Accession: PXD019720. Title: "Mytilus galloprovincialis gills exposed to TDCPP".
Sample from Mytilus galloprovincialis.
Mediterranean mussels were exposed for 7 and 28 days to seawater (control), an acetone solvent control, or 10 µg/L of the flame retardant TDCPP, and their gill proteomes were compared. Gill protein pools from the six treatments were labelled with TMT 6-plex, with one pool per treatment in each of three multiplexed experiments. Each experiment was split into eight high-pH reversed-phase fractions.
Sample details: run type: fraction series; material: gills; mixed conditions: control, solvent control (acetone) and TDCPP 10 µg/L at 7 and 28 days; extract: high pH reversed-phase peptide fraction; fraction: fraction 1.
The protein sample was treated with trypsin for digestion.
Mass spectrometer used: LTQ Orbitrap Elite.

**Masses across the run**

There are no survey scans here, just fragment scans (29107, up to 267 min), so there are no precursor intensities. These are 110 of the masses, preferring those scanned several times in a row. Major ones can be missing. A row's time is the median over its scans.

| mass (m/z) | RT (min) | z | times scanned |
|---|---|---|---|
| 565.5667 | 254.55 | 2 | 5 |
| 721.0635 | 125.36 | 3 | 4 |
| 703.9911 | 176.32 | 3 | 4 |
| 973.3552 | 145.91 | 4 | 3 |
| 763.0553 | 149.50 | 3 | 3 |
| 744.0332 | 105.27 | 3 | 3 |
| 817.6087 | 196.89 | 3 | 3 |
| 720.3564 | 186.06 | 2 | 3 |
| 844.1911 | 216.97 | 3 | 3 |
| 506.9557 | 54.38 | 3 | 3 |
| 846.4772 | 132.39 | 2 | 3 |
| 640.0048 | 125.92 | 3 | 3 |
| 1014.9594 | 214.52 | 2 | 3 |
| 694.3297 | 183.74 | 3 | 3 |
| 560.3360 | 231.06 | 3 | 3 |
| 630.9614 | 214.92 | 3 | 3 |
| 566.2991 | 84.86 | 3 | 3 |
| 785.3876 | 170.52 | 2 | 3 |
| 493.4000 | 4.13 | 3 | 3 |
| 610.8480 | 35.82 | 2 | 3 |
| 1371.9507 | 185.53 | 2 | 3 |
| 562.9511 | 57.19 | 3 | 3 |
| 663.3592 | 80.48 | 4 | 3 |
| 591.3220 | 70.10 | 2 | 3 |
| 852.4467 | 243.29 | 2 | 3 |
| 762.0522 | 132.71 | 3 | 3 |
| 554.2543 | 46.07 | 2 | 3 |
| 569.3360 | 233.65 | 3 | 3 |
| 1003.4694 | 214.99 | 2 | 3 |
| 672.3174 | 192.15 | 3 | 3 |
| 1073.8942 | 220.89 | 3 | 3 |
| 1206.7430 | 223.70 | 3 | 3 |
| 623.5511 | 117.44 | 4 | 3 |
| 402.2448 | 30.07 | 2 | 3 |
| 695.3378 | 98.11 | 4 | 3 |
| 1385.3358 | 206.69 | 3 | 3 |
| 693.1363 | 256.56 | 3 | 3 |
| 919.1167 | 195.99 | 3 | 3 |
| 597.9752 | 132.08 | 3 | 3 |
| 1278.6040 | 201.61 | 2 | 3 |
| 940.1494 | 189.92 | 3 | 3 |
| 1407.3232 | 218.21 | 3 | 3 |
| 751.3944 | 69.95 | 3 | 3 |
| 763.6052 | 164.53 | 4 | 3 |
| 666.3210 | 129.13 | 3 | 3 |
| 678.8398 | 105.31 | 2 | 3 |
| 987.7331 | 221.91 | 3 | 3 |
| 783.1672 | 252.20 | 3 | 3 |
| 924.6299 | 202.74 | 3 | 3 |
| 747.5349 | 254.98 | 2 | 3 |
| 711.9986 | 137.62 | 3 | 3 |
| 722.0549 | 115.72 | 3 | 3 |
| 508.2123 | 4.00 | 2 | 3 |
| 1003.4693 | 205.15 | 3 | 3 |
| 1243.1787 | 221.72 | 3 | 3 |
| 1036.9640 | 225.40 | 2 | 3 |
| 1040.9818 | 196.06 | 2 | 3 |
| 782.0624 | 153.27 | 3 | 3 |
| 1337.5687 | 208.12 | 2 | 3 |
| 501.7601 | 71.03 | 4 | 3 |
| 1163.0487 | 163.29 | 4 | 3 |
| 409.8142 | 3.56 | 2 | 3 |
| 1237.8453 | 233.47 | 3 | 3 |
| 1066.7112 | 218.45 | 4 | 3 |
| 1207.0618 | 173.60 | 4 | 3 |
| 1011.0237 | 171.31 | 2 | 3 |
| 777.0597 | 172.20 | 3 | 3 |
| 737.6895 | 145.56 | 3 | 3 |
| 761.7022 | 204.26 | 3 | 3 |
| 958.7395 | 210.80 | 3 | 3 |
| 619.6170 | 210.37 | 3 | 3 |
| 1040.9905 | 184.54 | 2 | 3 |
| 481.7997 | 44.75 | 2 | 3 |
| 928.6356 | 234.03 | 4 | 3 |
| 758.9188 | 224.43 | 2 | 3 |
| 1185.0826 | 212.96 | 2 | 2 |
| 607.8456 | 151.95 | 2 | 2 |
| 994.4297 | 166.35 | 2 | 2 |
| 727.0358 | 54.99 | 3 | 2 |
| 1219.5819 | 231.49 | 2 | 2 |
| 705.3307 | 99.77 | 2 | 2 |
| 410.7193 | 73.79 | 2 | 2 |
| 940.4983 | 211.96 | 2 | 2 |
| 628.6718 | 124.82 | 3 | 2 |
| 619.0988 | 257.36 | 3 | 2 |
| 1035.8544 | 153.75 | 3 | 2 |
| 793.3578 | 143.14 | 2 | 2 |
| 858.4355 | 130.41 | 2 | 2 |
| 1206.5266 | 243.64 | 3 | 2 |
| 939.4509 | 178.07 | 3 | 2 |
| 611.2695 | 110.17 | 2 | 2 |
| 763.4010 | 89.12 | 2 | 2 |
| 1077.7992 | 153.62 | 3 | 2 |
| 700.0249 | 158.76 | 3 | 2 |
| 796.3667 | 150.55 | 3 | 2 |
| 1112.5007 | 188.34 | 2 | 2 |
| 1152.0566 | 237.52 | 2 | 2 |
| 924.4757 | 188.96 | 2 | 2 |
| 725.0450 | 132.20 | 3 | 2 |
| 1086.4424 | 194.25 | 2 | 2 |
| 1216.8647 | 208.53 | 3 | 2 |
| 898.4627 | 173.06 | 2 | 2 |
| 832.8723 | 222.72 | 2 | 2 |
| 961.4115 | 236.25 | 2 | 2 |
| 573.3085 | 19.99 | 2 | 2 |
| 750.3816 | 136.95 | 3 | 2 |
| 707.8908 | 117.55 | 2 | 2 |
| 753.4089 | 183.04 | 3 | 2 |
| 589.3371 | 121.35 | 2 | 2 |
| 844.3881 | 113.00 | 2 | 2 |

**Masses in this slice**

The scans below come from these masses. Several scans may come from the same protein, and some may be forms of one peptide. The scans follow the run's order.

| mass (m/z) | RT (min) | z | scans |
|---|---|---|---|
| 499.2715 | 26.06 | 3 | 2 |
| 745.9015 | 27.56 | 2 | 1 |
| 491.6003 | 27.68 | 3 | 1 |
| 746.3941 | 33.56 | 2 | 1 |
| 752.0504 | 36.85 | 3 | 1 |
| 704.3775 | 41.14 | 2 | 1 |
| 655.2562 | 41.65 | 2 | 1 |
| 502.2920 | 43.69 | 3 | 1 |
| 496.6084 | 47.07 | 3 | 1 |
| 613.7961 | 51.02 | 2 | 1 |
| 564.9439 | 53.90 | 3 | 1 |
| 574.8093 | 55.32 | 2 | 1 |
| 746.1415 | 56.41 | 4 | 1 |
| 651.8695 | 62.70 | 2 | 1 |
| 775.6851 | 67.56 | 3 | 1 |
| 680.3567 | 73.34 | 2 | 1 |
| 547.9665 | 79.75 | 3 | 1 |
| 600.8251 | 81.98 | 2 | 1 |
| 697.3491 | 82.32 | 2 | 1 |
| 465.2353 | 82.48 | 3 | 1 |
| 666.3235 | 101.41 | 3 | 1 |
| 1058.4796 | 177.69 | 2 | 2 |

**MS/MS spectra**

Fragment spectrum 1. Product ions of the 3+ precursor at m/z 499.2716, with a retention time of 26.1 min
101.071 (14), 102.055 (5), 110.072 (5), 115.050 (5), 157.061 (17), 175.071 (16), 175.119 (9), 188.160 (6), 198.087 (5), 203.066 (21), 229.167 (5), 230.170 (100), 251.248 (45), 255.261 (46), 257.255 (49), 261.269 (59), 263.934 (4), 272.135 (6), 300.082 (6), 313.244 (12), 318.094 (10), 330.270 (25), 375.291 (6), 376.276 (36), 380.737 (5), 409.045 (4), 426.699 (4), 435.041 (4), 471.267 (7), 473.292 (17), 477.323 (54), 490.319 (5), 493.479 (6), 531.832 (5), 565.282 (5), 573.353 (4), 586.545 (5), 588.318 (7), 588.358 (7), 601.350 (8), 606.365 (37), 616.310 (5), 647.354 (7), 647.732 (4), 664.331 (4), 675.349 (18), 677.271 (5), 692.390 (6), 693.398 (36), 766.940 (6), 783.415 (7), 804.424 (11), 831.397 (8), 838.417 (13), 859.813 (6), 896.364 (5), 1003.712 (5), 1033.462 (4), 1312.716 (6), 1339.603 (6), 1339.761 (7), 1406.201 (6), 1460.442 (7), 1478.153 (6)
Possible peptides:
1) SDDK(+229.16)QSETK(+229.16) | firm, 99%
What each peak is:
tag ion	230.17
y2	477.32
y3	606.37
y1	376.28
y4	693.40
b2	203.07
b4	675.35
a2	175.07
imm. Q	101.07
y5-17	804.42
b3	318.09
int(DK(+229.16)Q)	601.35
int(DDK(+229.16))	588.32
a4	647.35
y3-18	588.36
b3-18	300.08
imm. E	102.06
int(K(+229.16)QS)	573.35

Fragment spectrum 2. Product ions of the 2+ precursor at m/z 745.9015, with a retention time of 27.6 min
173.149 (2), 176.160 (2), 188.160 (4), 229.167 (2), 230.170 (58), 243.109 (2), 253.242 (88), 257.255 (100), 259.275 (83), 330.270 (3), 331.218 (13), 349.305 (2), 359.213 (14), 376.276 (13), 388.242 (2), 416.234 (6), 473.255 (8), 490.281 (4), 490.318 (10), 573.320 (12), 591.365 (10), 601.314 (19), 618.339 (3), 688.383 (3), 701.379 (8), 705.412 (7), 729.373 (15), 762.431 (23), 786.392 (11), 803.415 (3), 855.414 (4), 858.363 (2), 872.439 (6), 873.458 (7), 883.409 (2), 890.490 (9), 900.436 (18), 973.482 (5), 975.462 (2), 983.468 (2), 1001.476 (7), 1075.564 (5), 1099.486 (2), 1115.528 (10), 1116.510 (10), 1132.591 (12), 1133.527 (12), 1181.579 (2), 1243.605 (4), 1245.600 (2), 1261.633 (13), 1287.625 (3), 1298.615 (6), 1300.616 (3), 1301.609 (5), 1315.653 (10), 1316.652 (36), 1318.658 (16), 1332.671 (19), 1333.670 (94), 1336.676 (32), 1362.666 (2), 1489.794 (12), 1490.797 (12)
Possible peptides:
1) (+229.16)-EGGQQGNTNK(+229.16) | firm, 99%
What each peak is:
tag ion	230.17
y5	762.43
b4	601.31
b7	900.44
b5	729.37
b1	359.21
y1	376.28
a1	331.22
parent	1490.80
y9	1132.59
a4	573.32
b6	786.39
y2	490.32
y3	591.37
b9	1115.53
y6	890.49
a5	701.38
b3	473.26
y4	705.41
b8	1001.48
y6-17	873.46
a7	872.44
b2	416.23
y8	1075.56
y4-17	688.38
b8-18	983.47
int(GGQ)	243.11
b7-17	883.41
a2	388.24

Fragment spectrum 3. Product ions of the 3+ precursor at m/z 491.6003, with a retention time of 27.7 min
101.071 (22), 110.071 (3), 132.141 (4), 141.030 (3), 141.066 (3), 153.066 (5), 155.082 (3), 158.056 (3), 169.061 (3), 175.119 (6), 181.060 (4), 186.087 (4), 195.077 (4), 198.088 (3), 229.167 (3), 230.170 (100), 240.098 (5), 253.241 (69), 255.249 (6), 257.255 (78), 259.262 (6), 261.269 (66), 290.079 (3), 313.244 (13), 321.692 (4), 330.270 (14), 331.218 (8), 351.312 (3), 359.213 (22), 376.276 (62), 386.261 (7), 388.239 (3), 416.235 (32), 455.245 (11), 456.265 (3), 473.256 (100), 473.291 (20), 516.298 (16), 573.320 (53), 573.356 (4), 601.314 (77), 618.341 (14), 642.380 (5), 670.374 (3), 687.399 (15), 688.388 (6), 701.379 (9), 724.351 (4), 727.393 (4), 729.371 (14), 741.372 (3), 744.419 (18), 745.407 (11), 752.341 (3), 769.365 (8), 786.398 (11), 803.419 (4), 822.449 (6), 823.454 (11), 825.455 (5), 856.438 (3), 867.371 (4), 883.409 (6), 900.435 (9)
Compared with scan 2, this peptide measures about 18.01 Da lighter. Shared peaks include that scan's b1, b2, b3, b4, b5, b6, b7 and y1. Shifted by that mass: that scan's y3 to 573.36, y4 to 687.40, y5 to 744.42.
Possible peptides:
1) (+229.16)-EGGQQGNT(-18.01)NK(+229.16) | good, 90%
What each peak is:
b3	473.26
tag ion	230.17
b4	601.31
y1	376.28
a4	573.32
b2	416.24
b1	359.21
imm. Q	101.07
y2-17	473.29
y5	744.42
y4	687.40
b5	729.37
b6	786.40
b3-18	455.25
b7	900.44
a5	701.38
b6-17	769.37
a1	331.22
b7-17	883.41
y3	573.36
y5-17	727.39
int(GQ)	186.09
int(NT(-18.01))	198.09
a2	388.24
y4-17	670.37

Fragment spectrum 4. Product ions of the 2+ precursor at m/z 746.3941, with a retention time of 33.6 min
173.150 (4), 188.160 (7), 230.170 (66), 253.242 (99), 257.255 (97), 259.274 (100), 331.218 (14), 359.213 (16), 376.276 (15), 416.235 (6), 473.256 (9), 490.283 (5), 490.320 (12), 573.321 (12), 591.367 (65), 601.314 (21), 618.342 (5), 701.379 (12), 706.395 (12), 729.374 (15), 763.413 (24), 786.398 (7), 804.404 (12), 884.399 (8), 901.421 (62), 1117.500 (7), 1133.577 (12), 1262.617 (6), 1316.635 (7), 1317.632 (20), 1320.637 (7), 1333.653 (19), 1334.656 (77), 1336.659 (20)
Relative to scan 2, this peptide measures about 0.99 Da heavier. Recurring here: that scan's b2, b3, b4, b5, b6, y1, y2 and y3. Moved by the same mass: scan 2's b7 to 901.42, y4 to 706.40, y5 to 763.41, y9 to 1133.58.
Possible peptides:
1) (+229.16)-EGGQQGN(+0.98)TNK(+229.16) | firm, 99%
What each peak is:
tag ion	230.17
y3	591.37
b7	901.42
y5	763.41
b4	601.31
b1	359.21
b5	729.37
y1	376.28
a1	331.22
y4	706.40
y9	1133.58
a5	701.38
a4	573.32
y2	490.32
b3	473.26
b7-17	884.40
b6	786.40
b2	416.24

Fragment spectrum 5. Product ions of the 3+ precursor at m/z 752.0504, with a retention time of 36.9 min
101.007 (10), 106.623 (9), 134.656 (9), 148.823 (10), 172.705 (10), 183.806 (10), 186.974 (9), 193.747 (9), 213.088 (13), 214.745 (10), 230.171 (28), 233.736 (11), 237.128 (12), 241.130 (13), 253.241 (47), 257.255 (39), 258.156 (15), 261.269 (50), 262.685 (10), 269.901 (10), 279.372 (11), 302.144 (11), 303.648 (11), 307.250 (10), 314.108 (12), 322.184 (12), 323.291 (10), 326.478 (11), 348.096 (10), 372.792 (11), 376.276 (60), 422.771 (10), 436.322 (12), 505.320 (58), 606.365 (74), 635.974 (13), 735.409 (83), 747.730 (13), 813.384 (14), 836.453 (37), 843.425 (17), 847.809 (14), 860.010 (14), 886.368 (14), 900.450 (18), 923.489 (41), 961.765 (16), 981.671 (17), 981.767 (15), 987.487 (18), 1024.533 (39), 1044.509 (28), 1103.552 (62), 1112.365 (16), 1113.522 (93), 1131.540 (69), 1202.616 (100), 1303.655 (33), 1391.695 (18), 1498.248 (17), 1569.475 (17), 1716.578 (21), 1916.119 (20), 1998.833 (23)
Possible peptides:
1) TRPTQTGTGSGSVTSTETEK(+229.16) | firm, 99%
What each peak is:
b12-18	1113.52
y4	735.41
y3	606.37
b12	1131.54
y1	376.28
y2	505.32
y6	923.49
y7	1024.53
y5	836.45
tag ion	230.17
b11	1044.51
b9	900.45
b10	987.49
b8	843.43
b2	258.16
b2-17	241.13

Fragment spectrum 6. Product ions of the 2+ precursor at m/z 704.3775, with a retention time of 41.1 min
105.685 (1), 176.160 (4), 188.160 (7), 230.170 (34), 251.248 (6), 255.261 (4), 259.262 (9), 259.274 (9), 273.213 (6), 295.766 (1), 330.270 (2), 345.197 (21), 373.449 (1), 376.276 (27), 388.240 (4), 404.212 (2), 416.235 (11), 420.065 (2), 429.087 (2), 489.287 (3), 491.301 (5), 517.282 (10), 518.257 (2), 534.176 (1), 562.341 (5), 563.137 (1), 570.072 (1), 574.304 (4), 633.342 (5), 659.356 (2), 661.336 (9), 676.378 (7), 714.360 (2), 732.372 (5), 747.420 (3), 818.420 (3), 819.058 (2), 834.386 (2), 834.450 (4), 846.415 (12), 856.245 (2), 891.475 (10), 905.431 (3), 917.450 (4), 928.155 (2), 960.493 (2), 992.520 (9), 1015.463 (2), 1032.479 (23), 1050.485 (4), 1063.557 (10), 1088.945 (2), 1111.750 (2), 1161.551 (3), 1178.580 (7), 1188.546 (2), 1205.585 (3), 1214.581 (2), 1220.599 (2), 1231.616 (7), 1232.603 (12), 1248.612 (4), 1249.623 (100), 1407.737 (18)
Possible peptides:
1) (+229.16)-DATGSANADK(+229.16) | firm, 99%
What each peak is:
tag ion	230.17
y1	376.28
b9	1032.48
b1	345.20
b7	846.42
b2	416.24
y7	891.48
b3	517.28
y9	1063.56
b5	661.34
y8	992.52
y4	676.38
a5	633.34
y3	562.34
b6	732.37
y2	491.30
a2	388.24
b4	574.30
y6	834.45
b8	917.45
a3	489.29
y5	747.42
a7	818.42
y4-17	659.36
b6-18	714.36

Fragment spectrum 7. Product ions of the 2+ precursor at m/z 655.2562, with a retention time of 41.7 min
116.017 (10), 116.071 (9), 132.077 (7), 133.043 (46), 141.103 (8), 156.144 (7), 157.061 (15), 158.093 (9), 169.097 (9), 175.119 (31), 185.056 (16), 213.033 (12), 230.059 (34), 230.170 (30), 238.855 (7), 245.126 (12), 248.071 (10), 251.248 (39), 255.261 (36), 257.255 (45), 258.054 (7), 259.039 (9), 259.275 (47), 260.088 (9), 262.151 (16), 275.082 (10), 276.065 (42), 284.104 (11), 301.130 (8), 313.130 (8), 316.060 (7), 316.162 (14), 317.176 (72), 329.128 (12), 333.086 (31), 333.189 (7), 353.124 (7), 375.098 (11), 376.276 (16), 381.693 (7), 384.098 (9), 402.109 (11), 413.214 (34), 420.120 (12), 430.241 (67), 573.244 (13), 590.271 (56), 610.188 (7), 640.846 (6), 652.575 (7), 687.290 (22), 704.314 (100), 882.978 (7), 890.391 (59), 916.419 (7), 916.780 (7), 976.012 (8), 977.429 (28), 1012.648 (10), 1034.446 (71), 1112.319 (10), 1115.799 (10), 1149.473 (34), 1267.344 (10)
Possible peptides:
1) C(+57.02)DGSWNC(+57.02)PASR | firm, 99%
What each peak is:
y6	704.31
y9	1034.45
y4	430.24
y7	890.39
y5	590.27
a1	133.04
b2	276.07
y10	1149.47
y4-17	413.21
b3	333.09
y1	175.12
y8	977.43
y6-17	687.29
y2	262.15
y3-17	316.16
y5-17	573.24
int(C(+57.02)PA)	329.13
y2-17	245.13
b4	420.12
b4-18	402.11
a2	248.07
int(NC(+57.02))	275.08
y1-17	158.09
int(DGS)	260.09
int(PA)	169.10
int(WN)	301.13
int(PA-28)	141.10
y3	333.19
b2-18	258.05

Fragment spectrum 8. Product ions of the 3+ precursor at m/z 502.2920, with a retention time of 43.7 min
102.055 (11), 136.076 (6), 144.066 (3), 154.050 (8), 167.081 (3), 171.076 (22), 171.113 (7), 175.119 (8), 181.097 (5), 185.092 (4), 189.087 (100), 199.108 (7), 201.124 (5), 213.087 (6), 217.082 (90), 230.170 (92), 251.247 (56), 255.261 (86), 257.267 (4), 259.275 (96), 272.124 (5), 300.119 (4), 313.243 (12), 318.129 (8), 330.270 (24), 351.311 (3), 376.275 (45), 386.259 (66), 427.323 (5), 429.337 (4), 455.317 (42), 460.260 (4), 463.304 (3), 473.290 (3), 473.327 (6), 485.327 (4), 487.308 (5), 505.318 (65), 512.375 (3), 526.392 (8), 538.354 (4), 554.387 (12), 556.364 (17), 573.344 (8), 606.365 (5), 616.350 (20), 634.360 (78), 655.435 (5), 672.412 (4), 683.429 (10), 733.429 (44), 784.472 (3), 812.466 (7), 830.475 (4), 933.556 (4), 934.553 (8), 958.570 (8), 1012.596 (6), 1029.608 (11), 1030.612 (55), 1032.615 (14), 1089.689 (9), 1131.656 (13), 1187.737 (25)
Possible peptides:
1) SETPK(+229.16)VEEK(+229.16) | firm, 99%
What each peak is:
a2	189.09
tag ion	230.17
b2	217.08
y3	634.36
y2	505.32
y1	376.28
y4	733.43
y6	1187.74
y3-18	616.35
int(TPK(+229.16))	556.36
int(PK(+229.16)V)	554.39
imm. E	102.06
int(PK(+229.16)VE)	683.43
b3	318.13
int(PK(+229.16)VEE)	812.47
int(TPK(+229.16)V)	655.44
y2-18	487.31
b3-18	300.12
int(TPK(+229.16)-18)	538.35

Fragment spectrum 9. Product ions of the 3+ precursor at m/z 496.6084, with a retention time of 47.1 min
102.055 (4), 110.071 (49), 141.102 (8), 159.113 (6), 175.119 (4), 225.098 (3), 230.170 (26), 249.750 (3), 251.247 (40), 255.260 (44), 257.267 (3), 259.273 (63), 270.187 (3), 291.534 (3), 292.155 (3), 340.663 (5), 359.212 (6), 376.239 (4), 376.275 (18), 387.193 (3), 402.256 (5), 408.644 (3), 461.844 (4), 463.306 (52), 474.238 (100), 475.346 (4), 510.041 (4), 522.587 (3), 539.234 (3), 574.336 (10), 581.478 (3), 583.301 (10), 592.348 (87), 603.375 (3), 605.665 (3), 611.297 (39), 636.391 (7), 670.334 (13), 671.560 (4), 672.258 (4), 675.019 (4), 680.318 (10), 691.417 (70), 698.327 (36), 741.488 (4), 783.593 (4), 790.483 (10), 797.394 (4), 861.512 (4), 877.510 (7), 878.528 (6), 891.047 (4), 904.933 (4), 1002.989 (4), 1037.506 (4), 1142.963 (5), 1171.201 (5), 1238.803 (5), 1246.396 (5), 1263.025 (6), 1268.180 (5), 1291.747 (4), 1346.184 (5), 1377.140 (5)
Possible peptides:
1) (+229.16)-EDHSVVESK(+229.16) | firm, 99%
What each peak is:
b2	474.24
y3	592.35
y4	691.42
y2	463.31
imm. H	110.07
b3	611.30
b4	698.33
tag ion	230.17
y1	376.28
a4	670.33
b4-18	680.32
a3	583.30
y3-18	574.34
y5	790.48
y6	877.51
b1	359.21
b4-18^2+	340.66
imm. E	102.06
b5	797.39
int(HS)	225.10

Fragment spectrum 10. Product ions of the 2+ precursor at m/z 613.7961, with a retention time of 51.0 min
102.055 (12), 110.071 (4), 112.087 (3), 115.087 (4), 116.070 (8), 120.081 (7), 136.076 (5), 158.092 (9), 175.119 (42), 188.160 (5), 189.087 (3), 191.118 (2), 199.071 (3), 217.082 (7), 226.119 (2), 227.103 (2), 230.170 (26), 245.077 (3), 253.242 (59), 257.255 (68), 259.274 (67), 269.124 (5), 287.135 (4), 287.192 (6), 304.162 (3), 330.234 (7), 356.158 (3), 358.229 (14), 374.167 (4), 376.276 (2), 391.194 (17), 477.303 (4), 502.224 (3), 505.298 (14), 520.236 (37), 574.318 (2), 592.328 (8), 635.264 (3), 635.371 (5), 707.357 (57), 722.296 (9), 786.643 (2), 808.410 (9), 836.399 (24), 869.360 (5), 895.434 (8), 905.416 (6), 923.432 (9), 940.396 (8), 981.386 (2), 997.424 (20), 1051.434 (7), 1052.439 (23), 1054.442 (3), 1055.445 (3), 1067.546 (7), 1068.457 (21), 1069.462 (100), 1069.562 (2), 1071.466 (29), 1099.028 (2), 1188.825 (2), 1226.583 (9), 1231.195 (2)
Possible peptides:
1) (+229.16)-GAFSDESER | firm, 99%
What each peak is:
b5	707.36
y1	175.12
y4	520.24
tag ion	230.17
b6	836.40
y3	391.19
b3	505.30
b2	358.23
imm. E	102.06
y1-17	158.09
y6	722.30
b7	923.43
parent	1226.58
b4	592.33
y8	940.40
a7	895.43
imm. F	120.08
a2	330.23
b7-18	905.42
b1	287.19
y7	869.36
a3	477.30
y3-17	374.17
y2-17	287.14
imm. R-17	112.09
y4-18	502.22
y2	304.16
y5	635.26
b4-18	574.32

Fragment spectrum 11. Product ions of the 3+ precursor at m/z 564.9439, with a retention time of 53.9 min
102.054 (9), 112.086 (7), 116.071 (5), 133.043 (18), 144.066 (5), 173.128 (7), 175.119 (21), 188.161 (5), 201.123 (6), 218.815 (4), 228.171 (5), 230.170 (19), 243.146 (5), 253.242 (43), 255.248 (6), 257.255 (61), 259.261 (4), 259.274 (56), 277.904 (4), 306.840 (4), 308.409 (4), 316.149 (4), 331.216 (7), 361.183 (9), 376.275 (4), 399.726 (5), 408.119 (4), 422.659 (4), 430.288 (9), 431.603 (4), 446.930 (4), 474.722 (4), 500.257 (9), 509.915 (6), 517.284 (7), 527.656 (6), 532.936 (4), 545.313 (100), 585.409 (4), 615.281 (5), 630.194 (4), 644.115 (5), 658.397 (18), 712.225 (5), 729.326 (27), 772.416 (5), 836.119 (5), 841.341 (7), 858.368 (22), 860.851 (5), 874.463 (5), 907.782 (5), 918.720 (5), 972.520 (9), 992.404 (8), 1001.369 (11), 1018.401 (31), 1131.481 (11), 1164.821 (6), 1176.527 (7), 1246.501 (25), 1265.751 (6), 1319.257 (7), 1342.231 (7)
Possible peptides:
1) (+229.16)-TVDIC(+57.02)ENDRGER | firm, 99%
What each peak is:
b3	545.31
y8-17	1018.40
y6-17	729.33
y10-17	1246.50
y7-17	858.37
y1	175.12
tag ion	230.17
imm. C(cam)	133.04
b4	658.40
y9-17	1131.48
imm. E	102.05
b2	430.29
y3	361.18
y4-17	500.26
imm. R-17	112.09
y4	517.28
b1	331.22
y5-17	615.28

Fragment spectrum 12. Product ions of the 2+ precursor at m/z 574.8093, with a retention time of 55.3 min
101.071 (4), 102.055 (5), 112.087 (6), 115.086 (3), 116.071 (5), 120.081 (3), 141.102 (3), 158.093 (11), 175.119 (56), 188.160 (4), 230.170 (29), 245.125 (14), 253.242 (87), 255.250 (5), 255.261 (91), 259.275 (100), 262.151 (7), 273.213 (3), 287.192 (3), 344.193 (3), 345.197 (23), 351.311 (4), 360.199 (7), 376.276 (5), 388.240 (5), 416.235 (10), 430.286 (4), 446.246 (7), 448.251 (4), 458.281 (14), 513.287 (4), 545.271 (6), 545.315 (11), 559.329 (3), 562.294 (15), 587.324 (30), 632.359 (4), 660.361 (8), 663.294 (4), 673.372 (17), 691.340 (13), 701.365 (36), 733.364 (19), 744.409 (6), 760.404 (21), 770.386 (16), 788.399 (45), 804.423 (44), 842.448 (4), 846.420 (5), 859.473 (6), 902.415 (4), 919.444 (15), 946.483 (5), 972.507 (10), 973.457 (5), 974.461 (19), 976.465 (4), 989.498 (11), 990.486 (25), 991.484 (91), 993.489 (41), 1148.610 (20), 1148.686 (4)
Possible peptides:
1) (+229.16)-DIENSVSR | firm, 99%
What each peak is:
y1	175.12
b5	788.40
y7	804.42
b4	701.37
b3	587.32
tag ion	230.17
b1	345.20
a5	760.40
parent	1148.61
a4	673.37
b5-18	770.39
y5	562.29
b2	458.28
y2-17	245.13
y6	691.34
y1-17	158.09
y2	262.15
imm. R-17	112.09
y5-17	545.27
imm. E	102.06
a2	430.29
y4	448.25
a3	559.33
y3-17	344.19

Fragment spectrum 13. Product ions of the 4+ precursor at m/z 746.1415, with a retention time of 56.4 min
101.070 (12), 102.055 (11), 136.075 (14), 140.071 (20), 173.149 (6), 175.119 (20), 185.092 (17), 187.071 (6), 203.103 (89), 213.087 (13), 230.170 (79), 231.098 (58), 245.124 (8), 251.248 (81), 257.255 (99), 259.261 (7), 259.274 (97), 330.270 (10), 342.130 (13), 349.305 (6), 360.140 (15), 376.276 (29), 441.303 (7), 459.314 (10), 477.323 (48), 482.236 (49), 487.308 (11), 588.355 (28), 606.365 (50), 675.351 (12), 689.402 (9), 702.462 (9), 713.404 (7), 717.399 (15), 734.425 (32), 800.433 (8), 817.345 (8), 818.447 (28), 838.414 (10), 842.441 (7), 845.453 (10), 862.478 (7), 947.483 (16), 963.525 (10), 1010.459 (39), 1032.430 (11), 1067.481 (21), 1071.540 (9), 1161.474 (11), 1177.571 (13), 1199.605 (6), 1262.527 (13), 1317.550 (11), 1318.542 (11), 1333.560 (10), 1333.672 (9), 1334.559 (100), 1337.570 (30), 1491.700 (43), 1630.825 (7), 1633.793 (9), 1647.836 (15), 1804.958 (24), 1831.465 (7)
Possible peptides:
1) TEETETK(+229.16)EPEK(+229.16)EETQQETK(+229.16) | firm, 99%
What each peak is:
a2	203.10
tag ion	230.17
b2	231.10
y3	606.37
y2	477.32
y4	734.43
y1	376.28
y3-18	588.36
y11	1804.96
y4-17	717.40
b3	360.14
b2-18	213.09
b8	1177.57
b3-18	342.13
imm. Q	101.07
imm. E	102.06
y5-17	845.45
y6	963.53
y2-18	459.31
int(TETK(+229.16))	689.40
int(K(+229.16)EPE)	713.40
int(PEK(+229.16)EE)	842.44
y5	862.48

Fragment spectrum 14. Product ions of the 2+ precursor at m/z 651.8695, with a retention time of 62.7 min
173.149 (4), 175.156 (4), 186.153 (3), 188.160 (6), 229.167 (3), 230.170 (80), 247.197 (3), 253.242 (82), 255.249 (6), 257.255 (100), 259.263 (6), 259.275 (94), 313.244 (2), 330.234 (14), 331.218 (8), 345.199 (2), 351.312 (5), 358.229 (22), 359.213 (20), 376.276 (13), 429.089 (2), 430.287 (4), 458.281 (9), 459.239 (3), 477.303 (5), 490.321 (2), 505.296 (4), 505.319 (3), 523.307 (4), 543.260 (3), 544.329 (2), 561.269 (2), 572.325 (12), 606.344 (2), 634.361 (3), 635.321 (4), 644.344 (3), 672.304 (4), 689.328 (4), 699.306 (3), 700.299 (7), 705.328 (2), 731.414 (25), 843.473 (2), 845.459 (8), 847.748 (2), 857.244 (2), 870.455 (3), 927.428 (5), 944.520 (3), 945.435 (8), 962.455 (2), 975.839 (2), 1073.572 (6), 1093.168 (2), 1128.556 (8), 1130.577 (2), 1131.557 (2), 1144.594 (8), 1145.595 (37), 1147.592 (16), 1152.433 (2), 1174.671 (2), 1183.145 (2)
Possible peptides:
1) (+229.16)-EVNPEEK(+229.16) | firm, 98%
What each peak is:
tag ion	230.17
y4	731.41
b1	359.21
y1	376.28
b3	572.33
b2	458.28
a1	331.22
y5	845.46
a2	430.29
y2	505.32
y3	634.36
y6	944.52
a3	544.33

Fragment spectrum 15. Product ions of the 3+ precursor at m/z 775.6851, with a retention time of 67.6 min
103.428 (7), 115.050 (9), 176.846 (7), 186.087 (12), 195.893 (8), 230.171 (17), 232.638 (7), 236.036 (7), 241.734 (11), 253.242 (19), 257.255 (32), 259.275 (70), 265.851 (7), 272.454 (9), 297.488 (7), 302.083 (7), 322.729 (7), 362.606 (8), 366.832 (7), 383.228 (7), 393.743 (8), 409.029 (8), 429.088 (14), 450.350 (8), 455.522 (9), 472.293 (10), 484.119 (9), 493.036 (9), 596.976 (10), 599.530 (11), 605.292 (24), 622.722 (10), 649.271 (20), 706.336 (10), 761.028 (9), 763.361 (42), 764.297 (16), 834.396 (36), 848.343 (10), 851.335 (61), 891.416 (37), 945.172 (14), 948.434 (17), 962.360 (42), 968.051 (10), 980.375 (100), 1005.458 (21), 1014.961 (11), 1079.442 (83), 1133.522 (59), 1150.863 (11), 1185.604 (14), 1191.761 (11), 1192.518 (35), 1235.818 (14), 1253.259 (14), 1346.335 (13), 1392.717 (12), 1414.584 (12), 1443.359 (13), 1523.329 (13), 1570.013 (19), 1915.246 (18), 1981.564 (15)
Possible peptides:
1) (+229.16)-NTC(+57.02)TGAGGGQLVESDEQGC(+57.02)R | firm, 99%
What each peak is:
y8	980.38
y9	1079.44
y7	851.34
b10	1133.52
b5	763.36
y8-18	962.36
b7	891.42
b6	834.40
y10	1192.52
b3	605.29
b9	1005.46
y5	649.27
b8	948.43
tag ion	230.17
y6	764.30
int(GQ)	186.09
b4	706.34
int(GG)	115.05

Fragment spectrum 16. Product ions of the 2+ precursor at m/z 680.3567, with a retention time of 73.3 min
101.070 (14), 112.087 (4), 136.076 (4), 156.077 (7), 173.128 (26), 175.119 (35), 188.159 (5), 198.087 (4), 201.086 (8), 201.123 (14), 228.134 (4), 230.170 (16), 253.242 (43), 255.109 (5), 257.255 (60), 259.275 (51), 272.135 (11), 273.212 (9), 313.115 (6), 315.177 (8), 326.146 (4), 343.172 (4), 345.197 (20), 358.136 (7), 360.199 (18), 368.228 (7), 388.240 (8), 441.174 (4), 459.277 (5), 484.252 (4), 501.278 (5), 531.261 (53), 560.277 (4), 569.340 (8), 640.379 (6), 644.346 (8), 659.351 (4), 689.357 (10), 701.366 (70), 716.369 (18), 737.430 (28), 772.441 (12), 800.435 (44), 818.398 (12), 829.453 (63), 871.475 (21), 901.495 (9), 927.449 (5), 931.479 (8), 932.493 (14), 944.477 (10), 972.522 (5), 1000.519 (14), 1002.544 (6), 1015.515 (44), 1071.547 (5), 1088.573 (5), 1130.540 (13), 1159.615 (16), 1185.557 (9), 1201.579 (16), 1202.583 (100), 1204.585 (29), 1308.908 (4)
Possible peptides:
1) (+229.16)-DADIGVAEANR | firm, 99%
What each peak is:
b5	701.37
y8	829.45
b3	531.26
b6	800.44
y10	1015.52
y1	175.12
b7	871.48
b1	345.20
y7	716.37
y3	360.20
tag ion	230.17
b8	1000.52
a6	772.44
y2-17	272.14
y9	944.48
a2	388.24
int(AE)	201.09
b4	644.35
a8	972.52
b9	1071.55
y9-17	927.45
imm. R-17	112.09
y5	560.28
y3-17	343.17
int(GVA)	228.13
y6	659.35

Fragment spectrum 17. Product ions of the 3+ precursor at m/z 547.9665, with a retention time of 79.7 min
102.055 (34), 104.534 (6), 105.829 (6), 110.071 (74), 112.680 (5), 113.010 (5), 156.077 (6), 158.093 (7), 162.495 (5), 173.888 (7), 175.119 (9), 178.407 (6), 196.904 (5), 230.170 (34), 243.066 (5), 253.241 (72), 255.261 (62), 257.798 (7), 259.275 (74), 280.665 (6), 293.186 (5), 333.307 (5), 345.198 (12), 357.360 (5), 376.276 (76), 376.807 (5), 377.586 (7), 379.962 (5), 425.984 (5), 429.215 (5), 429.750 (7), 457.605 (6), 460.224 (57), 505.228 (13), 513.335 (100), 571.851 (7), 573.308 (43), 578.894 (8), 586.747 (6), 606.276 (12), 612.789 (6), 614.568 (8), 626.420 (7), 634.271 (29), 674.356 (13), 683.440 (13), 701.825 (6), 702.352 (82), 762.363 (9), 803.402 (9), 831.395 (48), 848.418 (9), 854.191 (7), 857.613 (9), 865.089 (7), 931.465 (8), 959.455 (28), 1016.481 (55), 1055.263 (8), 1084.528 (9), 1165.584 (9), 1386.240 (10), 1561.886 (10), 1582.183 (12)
Possible peptides:
1) (+229.16)-DDLEEQGIHK(+229.16) | firm, 99%
What each peak is:
y2	513.34
b4	702.35
y1	376.28
imm. H	110.07
b2	460.22
b7	1016.48
b5	831.40
b3	573.31
imm. E	102.06
tag ion	230.17
b6	959.46
y4	683.44
a4	674.36
b1	345.20
a5	803.40
y3	626.42

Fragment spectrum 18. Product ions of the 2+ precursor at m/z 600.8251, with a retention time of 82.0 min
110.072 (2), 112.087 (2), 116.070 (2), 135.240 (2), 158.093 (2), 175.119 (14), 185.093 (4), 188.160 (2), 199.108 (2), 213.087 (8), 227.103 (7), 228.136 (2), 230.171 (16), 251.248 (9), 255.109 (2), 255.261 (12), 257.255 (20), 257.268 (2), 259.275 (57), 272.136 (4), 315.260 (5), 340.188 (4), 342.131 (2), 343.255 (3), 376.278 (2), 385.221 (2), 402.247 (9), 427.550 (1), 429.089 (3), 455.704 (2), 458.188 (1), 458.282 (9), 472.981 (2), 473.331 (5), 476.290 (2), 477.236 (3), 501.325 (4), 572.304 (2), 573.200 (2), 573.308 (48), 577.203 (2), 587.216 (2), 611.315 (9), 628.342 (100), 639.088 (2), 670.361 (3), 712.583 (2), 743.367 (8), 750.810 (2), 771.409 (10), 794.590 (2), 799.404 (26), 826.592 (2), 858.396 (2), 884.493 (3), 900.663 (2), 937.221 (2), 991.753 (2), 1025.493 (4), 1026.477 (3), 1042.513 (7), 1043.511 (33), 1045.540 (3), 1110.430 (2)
Possible peptides:
1) (+229.16)-IDDPELNR | firm, 99%
What each peak is:
y5	628.34
b3	573.31
b5	799.40
tag ion	230.17
y1	175.12
a5	771.41
y3	402.25
y5-17	611.32
b2	458.28
y6	743.37
int(DP)	213.09
int(PE)	227.10
a1	315.26
y2-17	272.14
int(PEL)	340.19
int(DP-28)	185.09
b1	343.26
b4	670.36
y7	858.40
int(PE-28)	199.11
y3-17	385.22
imm. R-17	112.09
y1-17	158.09
int(DPE)	342.13
int(LN)	228.14

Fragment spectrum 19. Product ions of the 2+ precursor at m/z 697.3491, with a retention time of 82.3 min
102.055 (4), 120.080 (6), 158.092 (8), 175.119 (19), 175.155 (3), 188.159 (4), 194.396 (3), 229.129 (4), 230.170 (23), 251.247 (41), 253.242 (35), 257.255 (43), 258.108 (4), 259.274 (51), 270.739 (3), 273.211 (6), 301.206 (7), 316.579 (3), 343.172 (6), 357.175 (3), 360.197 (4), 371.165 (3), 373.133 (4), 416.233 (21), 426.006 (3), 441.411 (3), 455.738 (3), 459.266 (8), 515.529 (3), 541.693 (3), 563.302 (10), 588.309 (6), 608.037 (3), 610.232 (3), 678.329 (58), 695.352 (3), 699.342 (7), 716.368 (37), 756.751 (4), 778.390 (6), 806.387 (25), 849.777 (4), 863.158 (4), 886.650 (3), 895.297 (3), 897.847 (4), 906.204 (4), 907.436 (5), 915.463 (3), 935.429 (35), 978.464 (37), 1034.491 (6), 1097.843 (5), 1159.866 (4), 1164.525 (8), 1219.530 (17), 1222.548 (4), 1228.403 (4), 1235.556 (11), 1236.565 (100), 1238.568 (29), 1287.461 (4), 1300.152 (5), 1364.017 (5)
Possible peptides:
1) (+229.16)-ADFDQEVNAR | firm, 99%
What each peak is:
b4	678.33
y6	716.37
y8	978.46
b6	935.43
b5	806.39
tag ion	230.17
b2	416.23
y1	175.12
b3	563.30
y1-17	158.09
y4	459.27
y6-17	699.34
b1	301.21
b7	1034.49
a5	778.39
y3-17	343.17
imm. F	120.08
y5	588.31
a1	273.21
a6	907.44
int(DQE)	373.13
y3	360.20
imm. E	102.06
y2-17	229.13
int(QEV)	357.18

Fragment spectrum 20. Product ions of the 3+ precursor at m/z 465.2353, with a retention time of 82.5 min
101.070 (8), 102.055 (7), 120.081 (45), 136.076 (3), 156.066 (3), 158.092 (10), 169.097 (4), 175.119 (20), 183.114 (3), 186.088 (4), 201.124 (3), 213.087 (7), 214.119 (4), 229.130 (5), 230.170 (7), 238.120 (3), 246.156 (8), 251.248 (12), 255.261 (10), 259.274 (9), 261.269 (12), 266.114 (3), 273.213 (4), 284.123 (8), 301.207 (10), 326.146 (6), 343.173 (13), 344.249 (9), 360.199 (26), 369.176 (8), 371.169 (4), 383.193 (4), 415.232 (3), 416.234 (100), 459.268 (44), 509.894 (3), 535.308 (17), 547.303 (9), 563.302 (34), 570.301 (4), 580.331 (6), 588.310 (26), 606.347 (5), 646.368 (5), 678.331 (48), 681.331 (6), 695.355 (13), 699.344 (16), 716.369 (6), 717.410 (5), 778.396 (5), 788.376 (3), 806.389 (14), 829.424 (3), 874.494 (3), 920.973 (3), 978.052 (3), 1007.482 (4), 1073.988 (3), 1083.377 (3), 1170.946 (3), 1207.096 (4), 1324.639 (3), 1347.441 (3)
Same neutral mass as scan 19, in a different charge state and at about the same time. Recurring here: that scan's b3, b4, b5, y1, y3, y4, y5 and y6.
Possible peptides:
1) (+229.16)-ADFDQEVNAR | firm, 99%
What each peak is:
b2	416.23
b4	678.33
imm. F	120.08
y4	459.27
b3	563.30
y5	588.31
y3	360.20
y1	175.12
a3	535.31
y6-17	699.34
b5	806.39
y3-17	343.17
y1-17	158.09
b1	301.21
y2	246.16
imm. Q	101.07
imm. E	102.06
tag ion	230.17
y6	716.37
y2-17	229.13
a5	778.40
int(NA)	186.09
int(VN)	214.12
y5-18	570.30
a1	273.21
b5-18	788.38

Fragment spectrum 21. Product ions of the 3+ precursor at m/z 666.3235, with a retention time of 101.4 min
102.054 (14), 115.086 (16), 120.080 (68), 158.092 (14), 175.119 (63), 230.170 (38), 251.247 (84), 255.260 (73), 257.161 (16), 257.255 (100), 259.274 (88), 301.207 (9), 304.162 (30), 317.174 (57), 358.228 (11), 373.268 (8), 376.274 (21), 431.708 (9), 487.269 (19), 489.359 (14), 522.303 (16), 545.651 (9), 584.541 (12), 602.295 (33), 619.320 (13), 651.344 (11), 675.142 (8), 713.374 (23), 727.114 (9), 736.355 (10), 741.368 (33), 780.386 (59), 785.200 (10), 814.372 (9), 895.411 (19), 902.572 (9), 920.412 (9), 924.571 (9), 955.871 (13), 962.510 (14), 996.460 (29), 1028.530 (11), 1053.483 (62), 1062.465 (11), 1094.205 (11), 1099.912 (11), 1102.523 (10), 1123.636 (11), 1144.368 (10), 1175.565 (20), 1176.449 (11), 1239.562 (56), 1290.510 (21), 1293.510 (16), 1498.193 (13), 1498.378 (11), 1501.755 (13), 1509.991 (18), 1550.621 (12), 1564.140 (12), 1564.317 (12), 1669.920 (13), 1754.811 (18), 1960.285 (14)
Possible peptides:
1) (+229.16)-AGEDRWGTDEETFVR | firm, 99%
What each peak is:
imm. F	120.08
y1	175.12
y9	1053.48
y6	780.39
y5-18^2+	317.17
y10	1239.56
tag ion	230.17
b4	602.30
b5-17	741.37
y8	996.46
y7	895.41
b3	487.27
y2-17	257.16
y4	522.30
imm. E	102.05
y1-17	158.09
y5	651.34
b2	358.23
b1	301.21

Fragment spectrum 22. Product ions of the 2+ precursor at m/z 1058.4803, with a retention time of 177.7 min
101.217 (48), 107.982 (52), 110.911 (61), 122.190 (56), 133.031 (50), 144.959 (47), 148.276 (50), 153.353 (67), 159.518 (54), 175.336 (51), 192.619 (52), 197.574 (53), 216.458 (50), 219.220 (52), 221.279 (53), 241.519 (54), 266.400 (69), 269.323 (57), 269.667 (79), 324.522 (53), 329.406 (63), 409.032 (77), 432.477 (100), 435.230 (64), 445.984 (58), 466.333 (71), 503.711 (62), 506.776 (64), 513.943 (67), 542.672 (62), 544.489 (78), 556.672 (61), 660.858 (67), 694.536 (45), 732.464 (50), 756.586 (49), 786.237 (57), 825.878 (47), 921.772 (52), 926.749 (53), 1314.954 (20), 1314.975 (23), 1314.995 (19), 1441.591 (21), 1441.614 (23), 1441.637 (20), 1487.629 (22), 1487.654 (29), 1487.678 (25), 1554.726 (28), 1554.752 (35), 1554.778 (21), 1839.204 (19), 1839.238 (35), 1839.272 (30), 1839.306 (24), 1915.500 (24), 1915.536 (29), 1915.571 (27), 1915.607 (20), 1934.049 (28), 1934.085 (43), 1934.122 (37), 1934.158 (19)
Possible peptides:
1) (+229.16)-NIDGYSNDYTDQYYR | tentative, 50%
What each peak is:
b11	1487.65
y11	1487.63

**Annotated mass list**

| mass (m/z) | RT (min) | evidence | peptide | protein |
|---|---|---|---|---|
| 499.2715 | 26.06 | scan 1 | SDDK(+229.16)QSETK(+229.16) | 5'-AMP-activated protein kinase subunit beta-1 (A0A8B6BQ82) |
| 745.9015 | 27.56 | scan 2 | (+229.16)-EGGQQGNTNK(+229.16) | Profilin (A0A8B6FT25) |
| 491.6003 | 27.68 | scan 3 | (+229.16)-EGGQQGNT(-18.01)NK(+229.16) | Profilin (A0A8B6FT25) |
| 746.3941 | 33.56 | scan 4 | (+229.16)-EGGQQGN(+0.98)TNK(+229.16) | Profilin (A0A8B6FT25) |
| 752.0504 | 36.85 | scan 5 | TRPTQTGTGSGSVTSTETEK(+229.16) | Uncharacterized protein (A0A8B6E647) |
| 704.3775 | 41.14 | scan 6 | (+229.16)-DATGSANADK(+229.16) | Profilin (A0A8B6FT25) |
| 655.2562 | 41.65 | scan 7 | C(+57.02)DGSWNC(+57.02)PASR | Uncharacterized protein (A0A8B6E647) |
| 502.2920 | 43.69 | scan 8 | SETPK(+229.16)VEEK(+229.16) | 5'-AMP-activated protein kinase subunit beta-1 (A0A8B6BQ82) |
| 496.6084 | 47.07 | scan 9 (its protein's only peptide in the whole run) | (+229.16)-EDHSVVESK(+229.16) | Peptidase S9 prolyl oligopeptidase catalytic domain-containing protein (A0A8B6CZV8) (rests on one peptide) |
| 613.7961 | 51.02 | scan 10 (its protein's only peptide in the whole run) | (+229.16)-GAFSDESER | Calpain, invertebrate (A0A8B6BV54) (rests on one peptide) |
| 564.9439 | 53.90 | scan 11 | (+229.16)-TVDIC(+57.02)ENDRGER | Uncharacterized protein (A0A8B6E647) |
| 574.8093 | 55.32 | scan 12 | (+229.16)-DIENSVSR | Annexin (A0A8B6D3G0) |
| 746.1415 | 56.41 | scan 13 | TEETETK(+229.16)EPEK(+229.16)EETQQETK(+229.16) | 5'-AMP-activated protein kinase subunit beta-1 (A0A8B6BQ82) |
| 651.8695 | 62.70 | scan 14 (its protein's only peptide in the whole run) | (+229.16)-EVNPEEK(+229.16) | Phosphatidic acid phosphatase type 2/haloperoxidase domain-containing protein (A0A8B6G195) (rests on one peptide) |
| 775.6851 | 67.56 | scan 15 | (+229.16)-NTC(+57.02)TGAGGGQLVESDEQGC(+57.02)R | Uncharacterized protein (A0A8B6E647) |
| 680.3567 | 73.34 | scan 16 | (+229.16)-DADIGVAEANR | Flotillin (A0A8B6CV11) |
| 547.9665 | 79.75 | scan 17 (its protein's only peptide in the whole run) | (+229.16)-DDLEEQGIHK(+229.16) | Dedicator of cytokinesis protein 1 (A0A8B6GAC5) (rests on one peptide) |
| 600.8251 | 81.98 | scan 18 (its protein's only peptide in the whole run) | (+229.16)-IDDPELNR | P/Homo B domain-containing protein (A0A8B6F6W8) (rests on one peptide) |
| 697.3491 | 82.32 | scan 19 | (+229.16)-ADFDQEVNAR | Flotillin (A0A8B6CV11) |
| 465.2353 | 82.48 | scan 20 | (+229.16)-ADFDQEVNAR | Flotillin (A0A8B6CV11) |
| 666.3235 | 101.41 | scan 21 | (+229.16)-AGEDRWGTDEETFVR | Annexin (A0A8B6D3G0) |
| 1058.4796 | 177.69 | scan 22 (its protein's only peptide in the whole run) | (+229.16)-NIDGYSNDYTDQYYR (uncertain) | Tyrosinase (A0A8B6D5K3), if the peptide is right (rests on one peptide) |

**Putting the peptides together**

- Scans 1, 8 and 13: 3 peptides of 5'-AMP-activated protein kinase subunit beta-1 (MGAL_10B085667, A0A8B6BQ82). These scans cover residues 67-75, 129-137 and 249-267 of its 347 residues.
- Scans 2, 3, 4 and 6: 2 peptides of Profilin (MGAL_10B041021, A0A8B6FT25). These scans cover residues 16-25 and 116-125 of its 139 residues.
- Scans 5, 7, 11 and 15: 4 peptides of Uncharacterized protein (MGAL_10B054671, A0A8B6E647). These scans cover residues 167-186, 1023-1034, 1099-1118 and 1435-1445 of its 2322 residues.
- Scans 12 and 21: 2 peptides of Annexin (MGAL_10B023205, A0A8B6D3G0). These scans cover residues 269-283 and 307-314 of its 406 residues.
- Scans 16, 19 and 20: 2 peptides of Flotillin (MGAL_10B055719, A0A8B6CV11). These scans cover residues 178-188 and 224-233 of its 424 residues.